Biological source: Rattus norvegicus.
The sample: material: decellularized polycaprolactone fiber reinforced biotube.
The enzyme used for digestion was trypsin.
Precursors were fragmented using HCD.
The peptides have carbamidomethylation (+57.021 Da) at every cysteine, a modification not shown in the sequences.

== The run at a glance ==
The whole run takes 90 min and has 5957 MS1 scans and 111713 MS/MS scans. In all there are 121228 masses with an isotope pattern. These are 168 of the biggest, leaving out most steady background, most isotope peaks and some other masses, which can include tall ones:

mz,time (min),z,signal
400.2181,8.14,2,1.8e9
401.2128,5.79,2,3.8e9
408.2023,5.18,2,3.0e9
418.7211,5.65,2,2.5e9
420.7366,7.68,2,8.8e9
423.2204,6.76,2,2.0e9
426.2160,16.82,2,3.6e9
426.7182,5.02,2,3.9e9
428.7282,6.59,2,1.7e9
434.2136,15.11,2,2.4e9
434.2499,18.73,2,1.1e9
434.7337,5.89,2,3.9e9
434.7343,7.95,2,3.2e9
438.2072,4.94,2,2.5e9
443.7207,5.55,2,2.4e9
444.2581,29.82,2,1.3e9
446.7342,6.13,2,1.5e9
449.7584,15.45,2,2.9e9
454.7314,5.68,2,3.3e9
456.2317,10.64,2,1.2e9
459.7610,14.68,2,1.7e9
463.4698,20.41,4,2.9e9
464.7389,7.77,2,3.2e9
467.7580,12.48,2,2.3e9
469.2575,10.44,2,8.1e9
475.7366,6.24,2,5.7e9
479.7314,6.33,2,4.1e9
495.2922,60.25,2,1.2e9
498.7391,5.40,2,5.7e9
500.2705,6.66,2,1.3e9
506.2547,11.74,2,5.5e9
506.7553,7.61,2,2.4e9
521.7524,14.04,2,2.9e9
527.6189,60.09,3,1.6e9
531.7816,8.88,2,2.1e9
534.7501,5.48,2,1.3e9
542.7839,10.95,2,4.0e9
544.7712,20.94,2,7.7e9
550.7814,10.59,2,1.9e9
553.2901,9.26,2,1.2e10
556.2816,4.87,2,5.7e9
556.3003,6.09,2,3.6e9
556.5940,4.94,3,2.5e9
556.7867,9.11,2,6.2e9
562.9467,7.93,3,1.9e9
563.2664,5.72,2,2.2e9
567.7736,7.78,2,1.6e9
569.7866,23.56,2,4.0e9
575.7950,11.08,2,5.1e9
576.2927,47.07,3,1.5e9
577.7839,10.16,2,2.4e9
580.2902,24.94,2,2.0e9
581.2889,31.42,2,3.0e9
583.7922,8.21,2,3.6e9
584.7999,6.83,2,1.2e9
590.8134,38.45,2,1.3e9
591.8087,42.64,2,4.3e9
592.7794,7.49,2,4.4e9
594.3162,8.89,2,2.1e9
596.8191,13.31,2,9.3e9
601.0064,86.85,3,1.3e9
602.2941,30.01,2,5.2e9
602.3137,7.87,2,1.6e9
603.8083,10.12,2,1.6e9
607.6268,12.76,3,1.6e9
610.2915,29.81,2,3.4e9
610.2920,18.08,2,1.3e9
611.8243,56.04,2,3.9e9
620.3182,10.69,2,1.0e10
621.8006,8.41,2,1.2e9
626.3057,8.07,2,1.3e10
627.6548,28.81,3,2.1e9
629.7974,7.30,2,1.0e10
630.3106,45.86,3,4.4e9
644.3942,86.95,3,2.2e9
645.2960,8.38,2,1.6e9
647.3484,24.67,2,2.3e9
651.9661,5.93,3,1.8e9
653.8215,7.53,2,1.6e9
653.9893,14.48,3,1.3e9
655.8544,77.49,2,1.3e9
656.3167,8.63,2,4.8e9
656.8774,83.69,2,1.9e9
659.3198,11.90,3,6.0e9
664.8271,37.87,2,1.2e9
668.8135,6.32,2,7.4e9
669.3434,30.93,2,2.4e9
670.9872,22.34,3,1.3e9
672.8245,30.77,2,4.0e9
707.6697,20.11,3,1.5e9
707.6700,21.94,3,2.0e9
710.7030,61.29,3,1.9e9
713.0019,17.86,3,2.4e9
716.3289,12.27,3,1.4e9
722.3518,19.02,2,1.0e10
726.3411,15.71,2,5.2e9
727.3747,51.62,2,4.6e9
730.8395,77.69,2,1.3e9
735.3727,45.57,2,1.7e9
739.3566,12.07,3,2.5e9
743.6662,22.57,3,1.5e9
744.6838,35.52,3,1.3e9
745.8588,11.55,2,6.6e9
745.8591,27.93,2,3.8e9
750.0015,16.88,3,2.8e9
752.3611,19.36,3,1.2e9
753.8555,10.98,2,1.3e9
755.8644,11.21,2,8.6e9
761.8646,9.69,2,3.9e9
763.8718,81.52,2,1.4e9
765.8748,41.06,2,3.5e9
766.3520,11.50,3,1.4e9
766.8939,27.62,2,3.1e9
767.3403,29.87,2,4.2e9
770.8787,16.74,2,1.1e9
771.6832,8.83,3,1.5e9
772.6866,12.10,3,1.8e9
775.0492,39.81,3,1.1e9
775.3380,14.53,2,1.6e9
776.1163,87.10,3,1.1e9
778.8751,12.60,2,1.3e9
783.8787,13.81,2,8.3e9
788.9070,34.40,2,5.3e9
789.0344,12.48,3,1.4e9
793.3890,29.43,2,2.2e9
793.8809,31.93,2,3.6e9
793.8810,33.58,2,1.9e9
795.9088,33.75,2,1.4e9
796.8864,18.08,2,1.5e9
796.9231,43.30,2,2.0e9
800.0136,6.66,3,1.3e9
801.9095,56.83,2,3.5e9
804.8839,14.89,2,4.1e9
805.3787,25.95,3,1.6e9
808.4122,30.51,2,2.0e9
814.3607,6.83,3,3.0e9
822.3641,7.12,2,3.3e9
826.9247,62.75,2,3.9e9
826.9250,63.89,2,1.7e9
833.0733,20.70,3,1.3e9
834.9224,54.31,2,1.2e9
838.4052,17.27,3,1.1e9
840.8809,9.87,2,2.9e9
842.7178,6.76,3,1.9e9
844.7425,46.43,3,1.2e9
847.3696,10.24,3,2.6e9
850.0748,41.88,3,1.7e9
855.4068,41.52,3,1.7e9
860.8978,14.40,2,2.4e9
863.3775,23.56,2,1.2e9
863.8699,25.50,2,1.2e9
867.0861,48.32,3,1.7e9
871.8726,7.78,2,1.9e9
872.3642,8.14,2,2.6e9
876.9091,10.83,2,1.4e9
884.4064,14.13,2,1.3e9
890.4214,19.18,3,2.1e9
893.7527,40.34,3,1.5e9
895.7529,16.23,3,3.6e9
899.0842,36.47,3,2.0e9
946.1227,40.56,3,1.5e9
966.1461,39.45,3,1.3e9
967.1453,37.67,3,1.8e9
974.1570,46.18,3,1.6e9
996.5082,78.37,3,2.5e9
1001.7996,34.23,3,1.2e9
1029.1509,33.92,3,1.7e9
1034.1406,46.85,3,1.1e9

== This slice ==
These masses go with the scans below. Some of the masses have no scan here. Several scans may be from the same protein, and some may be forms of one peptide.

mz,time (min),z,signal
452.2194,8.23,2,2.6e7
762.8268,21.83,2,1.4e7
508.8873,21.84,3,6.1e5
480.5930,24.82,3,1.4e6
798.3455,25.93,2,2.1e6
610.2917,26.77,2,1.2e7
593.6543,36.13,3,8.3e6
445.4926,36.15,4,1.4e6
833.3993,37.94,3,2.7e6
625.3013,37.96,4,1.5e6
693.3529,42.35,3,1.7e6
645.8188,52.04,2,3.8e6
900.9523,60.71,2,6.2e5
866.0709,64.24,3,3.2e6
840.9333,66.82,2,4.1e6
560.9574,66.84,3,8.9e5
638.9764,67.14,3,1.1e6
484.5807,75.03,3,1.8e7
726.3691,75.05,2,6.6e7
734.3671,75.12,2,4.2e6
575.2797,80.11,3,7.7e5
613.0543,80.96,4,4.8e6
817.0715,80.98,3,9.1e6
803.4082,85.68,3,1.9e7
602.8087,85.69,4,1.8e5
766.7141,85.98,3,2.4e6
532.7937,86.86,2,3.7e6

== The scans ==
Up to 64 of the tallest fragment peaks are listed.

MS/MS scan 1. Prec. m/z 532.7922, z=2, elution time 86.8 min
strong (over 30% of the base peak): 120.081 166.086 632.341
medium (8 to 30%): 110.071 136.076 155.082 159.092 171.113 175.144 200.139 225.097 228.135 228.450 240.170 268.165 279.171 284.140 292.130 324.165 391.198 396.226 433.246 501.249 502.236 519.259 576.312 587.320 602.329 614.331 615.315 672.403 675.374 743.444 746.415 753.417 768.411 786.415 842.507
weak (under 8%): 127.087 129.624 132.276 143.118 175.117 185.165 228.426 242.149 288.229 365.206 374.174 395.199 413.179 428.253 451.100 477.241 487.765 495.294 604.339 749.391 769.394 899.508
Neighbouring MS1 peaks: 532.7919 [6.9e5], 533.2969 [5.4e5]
Labelled peaks: 166.086 y_1 +F | 279.171 y_2 +L | 433.246 y_4 +PG | 228.135 b_2 +QV | 391.198 b_3 +Y | 519.259 b_4 +Q | 632.341 b_5 +L | 786.415 b_7 +PG | 899.508 b_8 +L | 374.174 b_3-NH3 | 501.249 b_4-H2O | 502.236 b_4-NH3 | 614.331 b_5-H2O | 615.315 b_5-NH3 | 768.411 b_7-H2O | 769.394 b_7-NH3 | 200.139 a_2 | 127.087 internal-PG-CO | 143.118 internal-GL-CO | 155.082 internal-PG | 171.113 internal-GL | 242.149 internal-QL | 268.165 internal-LPG | 292.130 internal-YQ | 396.226 internal-QLPG | 120.081 immonium F | 136.076 immonium Y
Call: QVYQLPGLF [high]

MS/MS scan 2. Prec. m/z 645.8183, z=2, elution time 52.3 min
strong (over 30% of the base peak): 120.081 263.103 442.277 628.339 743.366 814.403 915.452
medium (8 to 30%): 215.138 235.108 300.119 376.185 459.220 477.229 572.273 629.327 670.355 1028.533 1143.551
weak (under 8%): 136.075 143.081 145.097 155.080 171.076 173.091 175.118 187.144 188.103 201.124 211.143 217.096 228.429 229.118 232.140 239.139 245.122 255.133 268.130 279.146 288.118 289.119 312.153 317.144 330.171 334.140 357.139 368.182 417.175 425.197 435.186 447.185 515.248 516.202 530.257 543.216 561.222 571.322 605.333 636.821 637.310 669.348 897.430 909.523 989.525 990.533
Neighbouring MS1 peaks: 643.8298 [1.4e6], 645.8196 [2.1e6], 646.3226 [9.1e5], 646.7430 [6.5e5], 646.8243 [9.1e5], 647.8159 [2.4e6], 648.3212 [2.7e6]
Labelled peaks: 175.118 y_1 +R | 232.140 y_2 +G | 442.277 y_4 +PL | 571.322 y_5 +E | 628.339 y_6 +G | 743.366 y_7 +D | 814.403 y_8 +A | 915.452 y_9 +T | 1028.533 y_10 +I | 1143.551 y_11 +D | 263.103 b_2 +FD | 376.185 b_3 +I | 477.229 b_4 +T | 459.220 b_4-H2O | 530.257 b_5-H2O | 235.108 a_2 | 637.310 prec-NH3(2+) | 145.097 internal-TA-CO | 155.080 internal-TA-H2O | 173.091 internal-TA | 187.144 internal-IT-CO | 201.124 internal-DI-CO | 211.143 internal-PL | 215.138 internal-IT | 229.118 internal-DI | 288.118 internal-TAD | 120.081 immonium F
Call: FDITADGEPLGR [high]

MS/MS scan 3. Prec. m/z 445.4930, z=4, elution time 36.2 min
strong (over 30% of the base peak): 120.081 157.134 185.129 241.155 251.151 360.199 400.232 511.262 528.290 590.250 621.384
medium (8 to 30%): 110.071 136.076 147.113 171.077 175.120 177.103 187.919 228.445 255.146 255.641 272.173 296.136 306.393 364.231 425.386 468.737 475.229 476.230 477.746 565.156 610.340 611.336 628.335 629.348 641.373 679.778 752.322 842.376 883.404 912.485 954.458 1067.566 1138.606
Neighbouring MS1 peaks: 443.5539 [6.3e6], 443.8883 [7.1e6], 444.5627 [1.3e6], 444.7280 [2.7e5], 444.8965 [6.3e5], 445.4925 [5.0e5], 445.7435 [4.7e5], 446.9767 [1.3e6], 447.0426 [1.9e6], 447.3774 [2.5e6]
Labelled peaks: 175.120 y_1 +R | 272.173 y_2 +P | 400.232 y_4 +GA | 528.290 y_5 +Q | 641.373 y_6 +L | 185.129 b_2 +AL | 1067.566 b_11 | 1138.606 b_12 +A | 255.146 y_2-NH3 | 511.262 y_5-NH3 | 157.134 a_2
Call: ALLGGRPEADSALQGAPR [fairly high]

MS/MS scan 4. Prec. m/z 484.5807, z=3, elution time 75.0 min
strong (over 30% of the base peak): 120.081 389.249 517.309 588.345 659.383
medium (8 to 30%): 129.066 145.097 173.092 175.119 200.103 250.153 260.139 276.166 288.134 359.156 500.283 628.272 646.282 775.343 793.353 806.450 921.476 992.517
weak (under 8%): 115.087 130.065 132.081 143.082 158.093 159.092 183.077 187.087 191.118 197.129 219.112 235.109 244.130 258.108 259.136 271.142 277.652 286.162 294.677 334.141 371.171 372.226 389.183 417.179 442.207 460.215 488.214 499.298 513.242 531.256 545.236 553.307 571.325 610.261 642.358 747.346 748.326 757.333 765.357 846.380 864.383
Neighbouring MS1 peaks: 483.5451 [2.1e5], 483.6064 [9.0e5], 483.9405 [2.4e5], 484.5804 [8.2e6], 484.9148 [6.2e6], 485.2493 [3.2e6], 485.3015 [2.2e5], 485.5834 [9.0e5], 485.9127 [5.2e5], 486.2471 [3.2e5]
Labelled peaks: 175.119 y_1 +R | 276.166 y_2 +T | 389.249 y_3 +I | 517.309 y_4 +Q | 588.345 y_5 +A | 294.677 y_5(2+) | 659.383 y_6 +A | 806.450 y_7 +F | 921.476 y_8 +D | 992.517 y_9 +A | 288.134 b_2 +TW | 389.183 b_3 +T | 460.215 b_4 +A | 531.256 b_5 +A | 646.282 b_6 +D | 793.353 b_7 +F | 864.383 b_8 +A | 158.093 y_1-NH3 | 259.136 y_2-NH3 | 372.226 y_3-NH3 | 499.298 y_4-H2O | 500.283 y_4-NH3 | 250.153 y_4-H2O(2+) | 571.325 y_5-NH3 | 286.162 y_5-NH3(2+) | 642.358 y_6-NH3 | 371.171 b_3-H2O | 442.207 b_4-H2O | 513.242 b_5-H2O | 628.272 b_6-H2O | 775.343 b_7-H2O | 846.380 b_8-H2O | 260.139 a_2 | 765.357 a_7 | 115.087 internal-AA-CO | 143.082 internal-AA | 145.097 internal-TA-CO | 173.092 internal-TA | 191.118 internal-FA-CO | 200.103 internal-AQ | 219.112 internal-FA | 244.130 internal-TAA | 258.108 internal-AAD | 271.142 internal-AAQ | 334.141 internal-ADF | 359.156 internal-TAAD | 120.081 immonium F | 159.092 immonium W
Call: TWTAADFAAQITR [high]

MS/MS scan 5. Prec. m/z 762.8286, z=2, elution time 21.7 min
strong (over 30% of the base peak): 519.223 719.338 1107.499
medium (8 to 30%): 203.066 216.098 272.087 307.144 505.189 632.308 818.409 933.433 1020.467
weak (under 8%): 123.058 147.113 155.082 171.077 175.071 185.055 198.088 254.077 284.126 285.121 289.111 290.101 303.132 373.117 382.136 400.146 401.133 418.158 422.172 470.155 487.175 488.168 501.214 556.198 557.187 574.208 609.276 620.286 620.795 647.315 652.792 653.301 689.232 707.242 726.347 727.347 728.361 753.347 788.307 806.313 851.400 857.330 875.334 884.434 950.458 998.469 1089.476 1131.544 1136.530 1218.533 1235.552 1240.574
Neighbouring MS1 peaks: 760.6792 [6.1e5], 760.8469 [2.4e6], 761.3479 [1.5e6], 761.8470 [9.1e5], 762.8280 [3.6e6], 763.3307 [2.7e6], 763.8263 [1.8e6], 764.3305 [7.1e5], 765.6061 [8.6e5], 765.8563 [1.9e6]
Labelled peaks: 147.113 y_1 +K | 307.144 y_2 +C | 422.172 y_3 +D | 519.223 y_4 +P | 632.308 y_5 +L | 719.338 y_6 +S | 818.409 y_7 +V | 933.433 y_8 +D | 1020.467 y_9 +S | 1107.499 y_10 +S | 1235.552 y_11 +Q | 203.066 b_2 +DS | 290.101 b_3 +S | 418.158 b_4 +Q | 505.189 b_5 +S | 707.242 b_7 +SD | 806.313 b_8 +V | 501.214 y_4-H2O | 1089.476 y_10-H2O | 609.276 y_11-H2O(2+) | 652.792 y_12-H2O(2+) | 185.055 b_2-H2O | 272.087 b_3-H2O | 400.146 b_4-H2O | 401.133 b_4-NH3 | 487.175 b_5-H2O | 488.168 b_5-NH3 | 574.208 b_6-H2O | 689.232 b_7-H2O | 788.307 b_8-H2O | 875.334 b_9-H2O | 175.071 a_2 | 198.088 internal-SQ-H2O | 216.098 internal-SQ | 285.121 internal-SSQ-H2O | 303.132 internal-SSQ | 373.117 internal-PDC
Call: DSSQSSDVSLPDCK [high]

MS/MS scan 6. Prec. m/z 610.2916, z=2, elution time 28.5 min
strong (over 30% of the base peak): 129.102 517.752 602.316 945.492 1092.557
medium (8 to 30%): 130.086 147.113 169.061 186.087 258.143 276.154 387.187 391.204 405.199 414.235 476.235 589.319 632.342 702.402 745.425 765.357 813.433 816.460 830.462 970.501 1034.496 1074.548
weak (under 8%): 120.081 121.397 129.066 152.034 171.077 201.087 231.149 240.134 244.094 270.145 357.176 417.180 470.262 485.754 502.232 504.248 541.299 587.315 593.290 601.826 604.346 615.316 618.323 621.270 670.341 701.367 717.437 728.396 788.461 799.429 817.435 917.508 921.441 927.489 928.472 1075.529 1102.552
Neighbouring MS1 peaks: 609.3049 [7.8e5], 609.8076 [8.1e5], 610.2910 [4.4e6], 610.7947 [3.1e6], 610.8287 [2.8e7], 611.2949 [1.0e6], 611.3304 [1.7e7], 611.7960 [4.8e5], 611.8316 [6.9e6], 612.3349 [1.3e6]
Labelled peaks: no ion series assigned
Call: none found

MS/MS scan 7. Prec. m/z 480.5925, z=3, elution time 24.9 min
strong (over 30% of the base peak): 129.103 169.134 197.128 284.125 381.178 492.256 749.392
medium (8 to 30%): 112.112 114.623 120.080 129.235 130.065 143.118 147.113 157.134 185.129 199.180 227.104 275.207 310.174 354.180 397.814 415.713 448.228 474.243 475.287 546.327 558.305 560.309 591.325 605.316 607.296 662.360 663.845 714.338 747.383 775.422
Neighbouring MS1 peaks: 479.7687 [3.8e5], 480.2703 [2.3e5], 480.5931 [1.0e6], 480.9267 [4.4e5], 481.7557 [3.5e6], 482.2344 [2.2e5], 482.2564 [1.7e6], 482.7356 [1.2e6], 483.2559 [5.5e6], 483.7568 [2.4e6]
Labelled peaks: no ion series assigned
Call: none found

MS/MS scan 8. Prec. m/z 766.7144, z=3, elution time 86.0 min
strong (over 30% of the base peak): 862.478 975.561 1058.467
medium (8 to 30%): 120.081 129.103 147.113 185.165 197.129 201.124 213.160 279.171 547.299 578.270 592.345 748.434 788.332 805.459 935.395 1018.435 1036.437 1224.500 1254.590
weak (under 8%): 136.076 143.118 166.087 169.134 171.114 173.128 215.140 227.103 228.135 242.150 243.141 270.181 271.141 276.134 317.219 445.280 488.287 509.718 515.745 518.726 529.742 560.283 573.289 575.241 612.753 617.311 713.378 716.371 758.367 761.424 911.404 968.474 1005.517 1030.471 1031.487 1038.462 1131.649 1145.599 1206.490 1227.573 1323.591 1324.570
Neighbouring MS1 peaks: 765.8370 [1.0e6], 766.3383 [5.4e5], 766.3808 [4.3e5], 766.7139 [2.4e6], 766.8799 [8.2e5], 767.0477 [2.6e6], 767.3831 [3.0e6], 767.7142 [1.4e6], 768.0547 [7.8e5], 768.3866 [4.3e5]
Labelled peaks: 147.113 y_1 +K | 317.219 y_3 +AV | 445.280 y_4 +Q | 592.345 y_5 +F | 748.434 y_7 +GV | 805.459 y_8 +G | 862.478 y_9 +G | 975.561 y_10 +I | 488.287 y_10(2+) | 1131.649 y_12 +GV | 213.160 b_2 +IV | 788.332 b_8 | 935.395 b_9 +F | 1036.437 b_10 +T | 1224.500 b_12 +MG | 1323.591 b_13 +V | 129.103 y_1-H2O | 1018.435 b_10-H2O | 1206.490 b_12-H2O | 185.165 a_2 | 143.118 internal-IG-CO | 171.114 internal-IG | 228.135 internal-IGG | 270.181 internal-GVI | 271.141 internal-GGGV | 276.134 internal-FQ | 120.081 immonium F
Call: IVDDCGGAFTMGVIGGGVFQAVK [high]

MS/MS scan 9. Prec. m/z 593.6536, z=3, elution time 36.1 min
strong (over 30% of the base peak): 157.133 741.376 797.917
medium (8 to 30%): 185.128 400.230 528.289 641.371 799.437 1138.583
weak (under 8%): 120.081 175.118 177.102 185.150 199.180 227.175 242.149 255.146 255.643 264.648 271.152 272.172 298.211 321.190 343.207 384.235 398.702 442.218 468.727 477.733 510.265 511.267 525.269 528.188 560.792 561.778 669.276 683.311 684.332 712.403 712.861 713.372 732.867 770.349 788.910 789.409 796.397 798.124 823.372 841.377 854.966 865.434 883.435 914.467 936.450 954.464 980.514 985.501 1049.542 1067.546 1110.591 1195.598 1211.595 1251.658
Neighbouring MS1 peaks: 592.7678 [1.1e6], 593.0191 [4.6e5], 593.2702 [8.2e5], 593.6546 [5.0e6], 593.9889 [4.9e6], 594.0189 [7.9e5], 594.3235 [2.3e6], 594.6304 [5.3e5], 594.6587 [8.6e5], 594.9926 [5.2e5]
Same neutral mass as scan 3, at another charge and at about the same time. Shared peaks include that scan's b_2, b_11, b_12, y_1, y_2, y_4, y_5 and y_6.
Labelled peaks: 175.118 y_1 +R | 272.172 y_2 +P | 343.207 y_3 +A | 400.230 y_4 +G | 528.289 y_5 +Q | 264.648 y_5(2+) | 641.371 y_6 +L | 321.190 y_6(2+) | 712.403 y_7 +A | 799.437 y_8 +S | 914.467 y_9 +D | 985.501 y_10 +A | 1211.595 y_12 +PE | 712.861 y_14(2+) +GR | 741.376 y_15(2+) +G | 797.917 y_16(2+) +L | 185.128 b_2 +AL | 298.211 b_3 +L | 980.514 b_10 | 1067.546 b_11 +S | 1138.583 b_12 +A | 1251.658 b_13 +L | 255.146 y_2-NH3 | 511.267 y_5-NH3 | 732.867 y_15-NH3(2+) | 788.910 y_16-H2O(2+) | 789.409 y_16-NH3(2+) | 1049.542 b_11-H2O | 525.269 b_11-H2O(2+) | 560.792 b_12-H2O(2+) | 157.133 a_2 | 1110.591 a_12 | 199.180 internal-LL-CO | 227.175 internal-LL | 242.149 internal-LQ | 271.152 internal-GGR | 384.235 internal-LGGR
Call: ALLGGRPEADSALQGAPR [high]

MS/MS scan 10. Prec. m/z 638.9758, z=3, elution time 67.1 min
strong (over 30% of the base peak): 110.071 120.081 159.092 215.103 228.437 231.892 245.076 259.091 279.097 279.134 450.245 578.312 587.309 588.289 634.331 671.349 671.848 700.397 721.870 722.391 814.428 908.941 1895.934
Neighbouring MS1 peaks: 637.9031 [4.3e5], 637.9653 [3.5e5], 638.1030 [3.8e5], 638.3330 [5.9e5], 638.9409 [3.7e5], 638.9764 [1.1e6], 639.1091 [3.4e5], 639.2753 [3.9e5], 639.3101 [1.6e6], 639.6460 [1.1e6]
Labelled peaks: 450.245 y_3 +FQR | 587.309 y_4 +H | 700.397 y_5 +I | 814.428 y_6 +N | 578.312 y_9(2+) +DLL | 671.349 y_11(2+) +GE | 721.870 y_12(2+) +T | 215.103 b_2 +VD | 634.331 y_10-NH3(2+) | 245.076 internal-DE | 259.091 internal-EE | 110.071 immonium H | 120.081 immonium F | 671.848 y_11(2+) iso1
Call: VDEETGEDLLNIHFQR [high]

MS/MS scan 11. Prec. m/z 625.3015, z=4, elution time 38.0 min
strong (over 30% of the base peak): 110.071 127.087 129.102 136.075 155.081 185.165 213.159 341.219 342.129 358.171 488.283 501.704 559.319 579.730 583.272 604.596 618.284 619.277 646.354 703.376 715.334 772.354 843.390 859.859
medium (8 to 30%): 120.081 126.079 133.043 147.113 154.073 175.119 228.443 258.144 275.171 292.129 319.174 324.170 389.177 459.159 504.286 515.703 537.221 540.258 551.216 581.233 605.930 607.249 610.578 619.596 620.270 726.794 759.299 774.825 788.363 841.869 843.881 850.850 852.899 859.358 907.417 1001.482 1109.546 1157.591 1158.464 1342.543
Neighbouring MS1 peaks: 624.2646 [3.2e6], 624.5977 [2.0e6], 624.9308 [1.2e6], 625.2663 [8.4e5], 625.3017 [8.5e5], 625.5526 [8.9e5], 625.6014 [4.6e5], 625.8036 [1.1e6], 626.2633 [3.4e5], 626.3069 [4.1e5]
Labelled peaks: 147.113 y_1 +K | 275.171 y_2 +Q | 488.283 y_4 +NV | 559.319 y_5 +A | 646.354 y_6 +S | 703.376 y_7 +G | 1157.591 y_11 | 213.159 b_2 +VL | 341.219 b_3 +Q | 504.286 b_4 +Y | 841.869 b_13(2+) | 129.102 y_1-H2O | 258.144 y_2-NH3 | 843.390 y_15-H2O(2+) | 843.881 y_15-NH3(2+) | 907.417 b_7-NH3 | 185.165 a_2 | 342.129 internal-PED | 133.043 immonium C(cam) | 136.075 immonium Y
Call: VLQYYQECEKPEDLGSANVQK [high]

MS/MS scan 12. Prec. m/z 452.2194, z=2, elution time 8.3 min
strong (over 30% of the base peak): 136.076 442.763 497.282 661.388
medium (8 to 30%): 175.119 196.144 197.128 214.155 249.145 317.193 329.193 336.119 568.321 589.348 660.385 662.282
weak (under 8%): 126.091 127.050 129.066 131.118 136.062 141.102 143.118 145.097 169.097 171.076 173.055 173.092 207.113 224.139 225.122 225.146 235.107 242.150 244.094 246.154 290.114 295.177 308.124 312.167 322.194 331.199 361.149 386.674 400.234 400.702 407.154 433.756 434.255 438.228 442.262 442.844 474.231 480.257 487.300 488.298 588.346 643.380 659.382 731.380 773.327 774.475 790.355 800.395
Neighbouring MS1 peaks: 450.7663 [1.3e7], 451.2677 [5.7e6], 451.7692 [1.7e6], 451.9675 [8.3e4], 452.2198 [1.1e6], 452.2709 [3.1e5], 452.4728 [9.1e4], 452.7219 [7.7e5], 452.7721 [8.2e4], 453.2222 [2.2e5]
Labelled peaks: 175.119 y_1 +R | 329.193 y_3 +PG | 400.234 y_4 +A | 497.282 y_5 +P | 249.145 y_5(2+) | 568.321 y_6 +A | 731.380 y_7 +Y | 173.055 b_2 +GD | 336.119 b_3 +Y | 407.154 b_4 +A | 312.167 y_3-NH3 | 480.257 y_5-NH3 | 308.124 a_3 | 141.102 internal-AP-CO | 169.097 internal-AP | 207.113 internal-YA-CO | 235.107 internal-YA | 136.076 immonium Y
Call: GDYAPAPGR [high]

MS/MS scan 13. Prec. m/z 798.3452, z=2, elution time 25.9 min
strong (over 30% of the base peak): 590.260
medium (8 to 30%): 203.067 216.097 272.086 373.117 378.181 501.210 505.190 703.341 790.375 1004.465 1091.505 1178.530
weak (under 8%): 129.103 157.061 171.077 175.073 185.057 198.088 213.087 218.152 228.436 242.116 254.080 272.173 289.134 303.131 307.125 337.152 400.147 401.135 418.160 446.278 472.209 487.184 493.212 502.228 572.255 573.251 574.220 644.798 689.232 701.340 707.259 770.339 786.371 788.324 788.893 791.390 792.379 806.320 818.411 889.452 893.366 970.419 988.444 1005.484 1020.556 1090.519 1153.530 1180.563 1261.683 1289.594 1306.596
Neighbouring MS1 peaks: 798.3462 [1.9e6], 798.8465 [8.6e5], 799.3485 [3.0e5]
Relative to scan 5, the neutral mass is about 71.03 Da heavier. Recurring here: scan 5's b_2, b_4, b_5, b_7 and b_8. Moved by the same mass: that scan's y_1 to 218.152 (y_2 here), y_2 to 378.181 (y_3 here), y_3 to 493.212 (y_4 here), y_4 to 590.260 (y_5 here), y_5 to 703.341 (y_6 here).
Labelled peaks: 218.152 y_2 +KA | 378.181 y_3 +C | 493.212 y_4 +D | 590.260 y_5 +P | 703.341 y_6 +L | 790.375 y_7 +S | 889.452 y_8 +V | 1004.465 y_9 +D | 1091.505 y_10 +S | 1178.530 y_11 +S | 1306.596 y_12 +Q | 203.067 b_2 +DS | 418.160 b_4 +SQ | 505.190 b_5 +S | 707.259 b_7 +SD | 806.320 b_8 +V | 893.366 b_9 +S | 572.255 y_5-H2O | 644.798 y_12-H2O(2+) | 185.057 b_2-H2O | 272.086 b_3-H2O | 400.147 b_4-H2O | 401.135 b_4-NH3 | 487.184 b_5-H2O | 574.220 b_6-H2O | 689.232 b_7-H2O | 175.073 a_2 | 198.088 internal-SQ-H2O | 213.087 internal-PD | 216.097 internal-SQ | 289.134 internal-CK | 303.131 internal-SSQ | 373.117 internal-PDC | 501.210 internal-PDCK
Call: DSSQSSDVSLPDCKA [high]

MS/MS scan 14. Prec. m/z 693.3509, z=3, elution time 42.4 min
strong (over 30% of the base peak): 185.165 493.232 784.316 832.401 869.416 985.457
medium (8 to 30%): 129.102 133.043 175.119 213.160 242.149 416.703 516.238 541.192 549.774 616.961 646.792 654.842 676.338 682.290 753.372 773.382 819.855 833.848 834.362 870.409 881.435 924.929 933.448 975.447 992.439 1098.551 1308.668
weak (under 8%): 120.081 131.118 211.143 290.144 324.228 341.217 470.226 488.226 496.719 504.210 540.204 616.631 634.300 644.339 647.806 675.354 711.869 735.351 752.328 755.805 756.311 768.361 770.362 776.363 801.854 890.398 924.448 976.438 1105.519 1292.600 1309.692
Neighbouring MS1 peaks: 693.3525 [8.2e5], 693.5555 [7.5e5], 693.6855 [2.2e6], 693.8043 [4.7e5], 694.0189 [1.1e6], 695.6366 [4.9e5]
Labelled peaks: 175.119 y_1 +R | 290.144 y_2 +D | 516.238 y_4 +PE | 644.339 y_5 +K | 773.382 y_6 +E | 985.457 y_8 +PD | 493.232 y_8(2+) | 1098.551 y_9 +L | 549.774 y_9(2+) | 1308.668 y_11 +PL | 654.842 y_11(2+) | 711.869 y_12(2+) +N | 869.416 y_15(2+) +GEE | 933.448 y_16(2+) +Q | 213.160 b_2 +VL | 341.217 b_3 +Q | 770.362 b_7 | 832.401 y_14-NH3(2+) | 924.448 y_16-H2O(2+) | 924.929 y_16-NH3(2+) | 185.165 a_2 | 211.143 internal-PL | 242.149 internal-LQ | 324.228 internal-PLL | 470.226 internal-PDEK
Call: VLQGEENPLLPDEKPEDR [high]

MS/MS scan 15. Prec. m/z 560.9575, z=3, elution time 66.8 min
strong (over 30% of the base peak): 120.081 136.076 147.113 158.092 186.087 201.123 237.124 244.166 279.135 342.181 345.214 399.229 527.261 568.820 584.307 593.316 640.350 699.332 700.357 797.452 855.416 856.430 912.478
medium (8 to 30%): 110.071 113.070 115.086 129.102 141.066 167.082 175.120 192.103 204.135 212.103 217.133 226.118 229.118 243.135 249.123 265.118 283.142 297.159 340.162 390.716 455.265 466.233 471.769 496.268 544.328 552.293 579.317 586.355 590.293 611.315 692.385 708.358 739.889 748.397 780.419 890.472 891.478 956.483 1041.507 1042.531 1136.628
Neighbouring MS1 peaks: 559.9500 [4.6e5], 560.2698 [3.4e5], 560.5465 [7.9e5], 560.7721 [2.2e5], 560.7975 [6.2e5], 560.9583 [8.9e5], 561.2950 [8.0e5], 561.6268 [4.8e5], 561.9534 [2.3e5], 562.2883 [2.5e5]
Labelled peaks: 147.113 y_1 +K | 244.166 y_2 +P | 345.214 y_3 +T | 586.355 y_5 +QL | 797.452 y_7 +PN | 399.229 y_7(2+) | 912.478 y_8 +D | 748.397 y_13(2+) | 186.087 b_2 +NA | 283.142 b_3 +P | 527.261 b_5 +PF | 640.350 b_6 +L | 129.102 y_1-H2O | 780.419 y_7-NH3 | 390.716 y_7-NH3(2+) | 158.092 a_2 | 340.162 internal-PNQ | 342.181 internal-PPF | 455.265 internal-PPFL | 584.307 internal-PPFLE | 699.332 internal-PPFLED | 120.081 immonium F
Call: NAPPFLEDPNQLTPK [high]

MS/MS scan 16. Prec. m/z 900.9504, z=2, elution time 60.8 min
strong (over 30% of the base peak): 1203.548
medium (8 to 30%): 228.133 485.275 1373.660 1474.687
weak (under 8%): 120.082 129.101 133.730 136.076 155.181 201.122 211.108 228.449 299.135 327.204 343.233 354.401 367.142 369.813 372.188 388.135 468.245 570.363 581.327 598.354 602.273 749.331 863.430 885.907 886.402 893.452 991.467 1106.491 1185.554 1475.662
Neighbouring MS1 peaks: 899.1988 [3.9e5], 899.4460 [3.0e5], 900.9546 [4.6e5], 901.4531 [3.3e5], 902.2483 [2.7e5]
Labelled peaks: 749.331 y_6 | 991.467 y_8 +EL | 1106.491 y_9 +D | 1203.548 y_10 +P | 602.273 y_10(2+) | 1373.660 y_12 +GI | 1474.687 y_13 +T | 228.133 b_2 +IN | 327.204 b_3 +V | 485.275 b_5 +TG | 598.354 b_6 +I | 1185.554 y_10-H2O | 211.108 b_2-NH3 | 468.245 b_5-NH3 | 581.327 b_6-NH3 | 570.363 a_6 | 201.122 internal-VT | 372.188 internal-NVTG
Call: INVTGIPDELSEEQTR [high]

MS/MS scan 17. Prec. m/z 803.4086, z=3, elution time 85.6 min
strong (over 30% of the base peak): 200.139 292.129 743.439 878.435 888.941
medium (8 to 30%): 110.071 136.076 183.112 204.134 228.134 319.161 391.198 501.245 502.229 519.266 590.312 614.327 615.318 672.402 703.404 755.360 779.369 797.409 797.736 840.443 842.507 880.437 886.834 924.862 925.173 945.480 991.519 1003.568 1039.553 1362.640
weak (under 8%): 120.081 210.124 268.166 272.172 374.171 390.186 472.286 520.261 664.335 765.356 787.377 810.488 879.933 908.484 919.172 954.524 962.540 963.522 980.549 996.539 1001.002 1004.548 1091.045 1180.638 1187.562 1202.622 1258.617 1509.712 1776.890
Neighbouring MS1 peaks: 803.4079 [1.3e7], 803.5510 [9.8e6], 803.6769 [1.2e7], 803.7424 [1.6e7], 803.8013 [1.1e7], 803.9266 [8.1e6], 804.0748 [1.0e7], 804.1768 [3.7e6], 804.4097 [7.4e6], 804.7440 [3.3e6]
Relative to scan 1, the neutral mass is about 1343.63 Da heavier. Recurring here: that scan's b_2 and b_3. Moved by the same mass: scan 1's y_1 to 1509.712 (y_13 here), y_4 to 1776.890 (y_16 here).
Labelled peaks: 204.134 y_2 +GK | 319.161 y_3 +D | 590.312 y_6 +ASI | 703.404 y_7 +I | 1039.553 y_10 +AQH | 1202.622 y_11 +Y | 1362.640 y_12 +C | 1509.712 y_13 +F | 755.360 y_13(2+) | 1776.890 y_16 +PGL | 888.941 y_16(2+) | 1091.045 y_19(2+) +YQL | 228.134 b_2 +QV | 391.198 b_3 +Y | 945.480 b_16(2+) | 879.933 y_16-H2O(2+) | 880.437 y_16-NH3(2+) | 1001.002 y_18-NH3(2+) | 210.124 b_2-H2O | 374.171 b_3-NH3 | 501.245 b_4-H2O | 502.229 b_4-NH3 | 614.327 b_5-H2O | 615.318 b_5-NH3 | 200.139 a_2 | 797.409 prec-H2O(3+) | 797.736 prec-NH3(3+) | 268.166 internal-LPG | 292.129 internal-YQ | 110.071 immonium H | 120.081 immonium F | 136.076 immonium Y
Call: QVYQLPGLFCYAQHIASIDGK [high]

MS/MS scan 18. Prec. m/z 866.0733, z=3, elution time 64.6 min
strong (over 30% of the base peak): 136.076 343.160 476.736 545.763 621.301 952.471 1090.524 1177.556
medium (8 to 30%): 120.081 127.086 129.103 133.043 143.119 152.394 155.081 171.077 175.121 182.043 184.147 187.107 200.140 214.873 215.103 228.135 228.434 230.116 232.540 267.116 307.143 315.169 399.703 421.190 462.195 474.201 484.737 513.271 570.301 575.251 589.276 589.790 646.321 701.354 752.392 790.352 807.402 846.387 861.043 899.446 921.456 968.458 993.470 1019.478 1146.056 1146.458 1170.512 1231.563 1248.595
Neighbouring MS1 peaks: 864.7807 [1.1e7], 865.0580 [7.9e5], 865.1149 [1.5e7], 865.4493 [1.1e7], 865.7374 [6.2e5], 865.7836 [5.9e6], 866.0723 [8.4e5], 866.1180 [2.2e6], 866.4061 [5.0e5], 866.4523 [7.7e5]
Labelled peaks: 307.143 y_2 +CK | 421.190 y_3 +N | 621.301 y_5 +SI | 807.402 y_7 +SV | 993.470 y_9 +GE | 1090.524 y_10 +P | 545.763 y_10(2+) | 1177.556 y_11 +S | 589.276 y_11(2+) | 1248.595 y_12 +A | 215.103 b_2 +DV | 343.160 b_3 +Q | 474.201 b_4 +M | 575.251 b_5 +T | 790.352 b_7 +QS | 129.103 y_1-H2O | 1231.563 y_12-NH3 | 187.107 a_2 | 315.169 a_3 | 127.086 internal-PG-CO | 155.081 internal-PG | 200.140 internal-VQ-CO | 228.135 internal-VQ | 230.116 internal-TQ | 462.195 internal-SPYN | 133.043 immonium C(cam) | 136.076 immonium Y
Call: DVQMTQSPYNLAASPGESVSINCK [high]

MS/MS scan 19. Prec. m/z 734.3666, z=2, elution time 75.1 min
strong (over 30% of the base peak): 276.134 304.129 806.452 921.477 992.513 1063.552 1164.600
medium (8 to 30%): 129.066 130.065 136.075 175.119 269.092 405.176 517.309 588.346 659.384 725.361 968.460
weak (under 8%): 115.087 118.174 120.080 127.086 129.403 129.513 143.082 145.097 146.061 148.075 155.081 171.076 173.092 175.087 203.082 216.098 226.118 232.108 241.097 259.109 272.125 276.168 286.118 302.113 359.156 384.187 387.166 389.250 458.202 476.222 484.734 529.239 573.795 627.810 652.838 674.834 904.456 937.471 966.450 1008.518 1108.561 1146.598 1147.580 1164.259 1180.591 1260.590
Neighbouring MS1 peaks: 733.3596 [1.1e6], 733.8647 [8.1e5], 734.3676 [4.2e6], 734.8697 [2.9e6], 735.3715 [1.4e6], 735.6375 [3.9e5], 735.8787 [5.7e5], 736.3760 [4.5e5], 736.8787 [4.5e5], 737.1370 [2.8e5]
Against scan 4, the neutral mass is about 16.00 Da heavier. Recurring here: scan 4's y_2, y_3, y_4, y_5, y_6, y_7, y_8 and y_9. Shifted by that mass: scan 4's b_2 to 304.129, b_3 to 405.176.
Labelled peaks: 175.119 y_1 +R | 276.168 y_2 +T | 389.250 y_3 +I | 517.309 y_4 +Q | 588.346 y_5 +A | 659.384 y_6 +A | 806.452 y_7 +F | 921.477 y_8 +D | 992.513 y_9 +A | 1063.552 y_10 +A | 1164.600 y_11 +T | 304.129 b_2 +TW[Oxidation] | 405.176 b_3 +T | 904.456 y_8-NH3 | 1146.598 y_11-H2O | 1147.580 y_11-NH3 | 573.795 y_11-H2O(2+) | 674.834 y_12-H2O(2+) | 286.118 b_2-H2O | 387.166 b_3-H2O | 458.202 b_4-H2O | 529.239 b_5-H2O | 276.134 a_2 | 725.361 prec-H2O(2+) | 115.087 internal-AA-CO | 143.082 internal-AA | 145.097 internal-TA-CO | 155.081 internal-TA-H2O | 173.092 internal-TA | 359.156 internal-TAAD | 120.080 immonium F
Call: TW[Oxidation]TAADFAAQITR [medium]

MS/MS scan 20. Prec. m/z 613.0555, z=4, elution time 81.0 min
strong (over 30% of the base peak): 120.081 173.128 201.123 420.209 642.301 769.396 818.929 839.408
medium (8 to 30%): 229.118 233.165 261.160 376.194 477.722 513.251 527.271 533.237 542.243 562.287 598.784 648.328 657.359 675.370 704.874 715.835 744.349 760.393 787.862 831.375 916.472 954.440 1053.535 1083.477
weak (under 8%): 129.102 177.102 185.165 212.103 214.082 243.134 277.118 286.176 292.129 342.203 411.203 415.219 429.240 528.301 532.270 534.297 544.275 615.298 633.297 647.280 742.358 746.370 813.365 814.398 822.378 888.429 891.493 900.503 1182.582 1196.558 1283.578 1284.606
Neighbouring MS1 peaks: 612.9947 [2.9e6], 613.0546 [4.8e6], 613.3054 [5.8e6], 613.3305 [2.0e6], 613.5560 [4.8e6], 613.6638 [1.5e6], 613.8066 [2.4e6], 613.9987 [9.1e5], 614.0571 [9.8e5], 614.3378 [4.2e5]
Labelled peaks: 376.194 y_3 +SNR | 513.251 y_4 +H | 742.358 y_6 +QT | 839.408 y_7 +P | 420.209 y_7(2+) | 954.440 y_8 +D | 477.722 y_8(2+) | 1083.477 y_9 +E | 542.243 y_9(2+) | 1196.558 y_10 +L | 598.784 y_10(2+) | 642.301 y_11(2+) +S | 715.835 y_12(2+) +F | 744.349 y_13(2+) +G | 787.862 y_14(2+) +S | 831.375 y_15(2+) +S | 261.160 b_2 +LF | 562.287 b_5 +ETA | 675.370 b_6 +L | 822.378 y_7-NH3 | 411.203 y_7-H2O(2+) | 533.237 y_9-H2O(2+) | 633.297 y_11-H2O(2+) | 544.275 b_5-H2O | 657.359 b_6-H2O | 233.165 a_2 | 173.128 internal-LS-CO | 201.123 internal-LS | 243.134 internal-LE | 277.118 internal-FE | 286.176 internal-TAL | 292.129 internal-SGF | 415.219 internal-ETAL | 120.081 immonium F
Call: LFETALLSSGFSLEDPQTHSNR [high]

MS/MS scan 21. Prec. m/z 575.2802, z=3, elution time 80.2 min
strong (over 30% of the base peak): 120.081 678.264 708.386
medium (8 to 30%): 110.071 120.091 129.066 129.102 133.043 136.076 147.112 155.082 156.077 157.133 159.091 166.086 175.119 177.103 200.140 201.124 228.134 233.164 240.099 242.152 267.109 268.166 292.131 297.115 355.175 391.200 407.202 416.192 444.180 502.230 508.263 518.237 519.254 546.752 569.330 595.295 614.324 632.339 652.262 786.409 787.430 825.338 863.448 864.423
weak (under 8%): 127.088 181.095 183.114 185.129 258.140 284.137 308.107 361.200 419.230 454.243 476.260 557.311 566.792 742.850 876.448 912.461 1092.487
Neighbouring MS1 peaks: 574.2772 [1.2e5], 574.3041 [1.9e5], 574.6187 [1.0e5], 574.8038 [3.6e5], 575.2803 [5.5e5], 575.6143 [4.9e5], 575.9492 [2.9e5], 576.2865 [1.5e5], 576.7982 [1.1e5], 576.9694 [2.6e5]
Relative to scan 1, the neutral mass is about 659.25 Da heavier. Shared peaks include scan 1's b_2, b_3, b_4, b_5 and b_7. Shifted by that mass: that scan's y_1 to 825.338 (y_6 here), y_4 to 1092.487 (y_9 here).
Labelled peaks: 156.077 y_1 +H | 284.137 y_2 +Q | 355.175 y_3 +A | 518.237 y_4 +Y | 678.264 y_5 +C | 825.338 y_6 +F | 1092.487 y_9 +PGL | 546.752 y_9(2+) | 228.134 b_2 +QV | 391.200 b_3 +Y | 519.254 b_4 +Q | 632.339 b_5 +L | 786.409 b_7 +PG | 267.109 y_2-NH3 | 502.230 b_4-NH3 | 614.324 b_5-H2O | 200.140 a_2 | 127.088 internal-PG-CO | 155.082 internal-PG | 242.152 internal-QL | 268.166 internal-LPG | 292.131 internal-YQ | 308.107 internal-FC | 110.071 immonium H | 120.081 immonium F | 133.043 immonium C(cam) | 136.076 immonium Y
Call: QVYQLPGLFCYAQH [high]

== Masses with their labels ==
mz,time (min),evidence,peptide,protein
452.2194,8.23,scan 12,GDYAPAPGR,RT1.A1(f)
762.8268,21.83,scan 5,DSSQSSDVSLPDCK,RT1.A1(f)
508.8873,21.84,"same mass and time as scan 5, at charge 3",DSSQSSDVSLPDCK,RT1.A1(f)
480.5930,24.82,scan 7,unlabelled,-
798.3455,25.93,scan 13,DSSQSSDVSLPDCKA,RT1.A1(f)
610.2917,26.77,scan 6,unlabelled,-
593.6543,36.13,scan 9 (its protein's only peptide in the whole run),ALLGGRPEADSALQGAPR,Mfsd1 (rests on one peptide)
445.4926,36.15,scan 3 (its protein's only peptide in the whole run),ALLGGRPEADSALQGAPR,Mfsd1 (rests on one peptide)
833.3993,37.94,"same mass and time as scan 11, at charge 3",VLQYYQECEKPEDLGSANVQK,Mtch2
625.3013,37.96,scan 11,VLQYYQECEKPEDLGSANVQK,Mtch2
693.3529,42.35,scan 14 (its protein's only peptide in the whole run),VLQGEENPLLPDEKPEDR,Art3 (rests on one peptide)
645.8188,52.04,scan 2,FDITADGEPLGR,Ppia
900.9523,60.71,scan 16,INVTGIPDELSEEQTR,Nmi
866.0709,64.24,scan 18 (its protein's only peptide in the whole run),DVQMTQSPYNLAASPGESVSINCK,RCG47027 (A6KUH4) (rests on one peptide)
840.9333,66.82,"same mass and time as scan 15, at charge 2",NAPPFLEDPNQLTPK,Timm17b
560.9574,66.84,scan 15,NAPPFLEDPNQLTPK,Timm17b
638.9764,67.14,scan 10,VDEETGEDLLNIHFQR,Nmi
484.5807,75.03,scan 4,TWTAADFAAQITR,RT1.A1(f)
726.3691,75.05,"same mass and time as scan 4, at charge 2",TWTAADFAAQITR,RT1.A1(f)
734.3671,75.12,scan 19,TW[Oxidation]TAADFAAQITR (uncertain),"RT1.A1(f), if the peptide is right"
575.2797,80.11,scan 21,QVYQLPGLFCYAQH,Mtch2
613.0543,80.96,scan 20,LFETALLSSGFSLEDPQTHSNR,Hsp90ab1
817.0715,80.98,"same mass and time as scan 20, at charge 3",LFETALLSSGFSLEDPQTHSNR,Hsp90ab1
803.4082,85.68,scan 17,QVYQLPGLFCYAQHIASIDGK,Mtch2
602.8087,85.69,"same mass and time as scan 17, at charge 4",QVYQLPGLFCYAQHIASIDGK,Mtch2
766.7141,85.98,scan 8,IVDDCGGAFTMGVIGGGVFQAVK,Timm17b
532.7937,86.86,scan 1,QVYQLPGLF,Mtch2

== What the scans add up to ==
- Scans 1, 11, 17 and 21: 4 peptides of Mitochondrial carrier 2 (Mtch2, A0A8I6AK45). These scans cover residues 165-185 and 209-229 of its 421 residues.
- Scans 4, 5, 12 and 13: 4 peptides of RT1.A1(F) protein (RT1.A1(f), Q31257). These scans cover residues 132-144 and 324-347 of its 347 residues. Scan 19 may belong here too.
- Scans 8 and 15: 2 peptides of Translocase of inner mitochondrial membrane 17b (Timm17b, A0A8J8XD91). These scans cover residues 13-35 and 170-184 of its 199 residues.
- Scans 10 and 16: 2 peptides of N-myc (and STAT) interactor (Nmi, A0ABK0L347). These scans cover residues 157-172 and 265-280 of its 324 residues.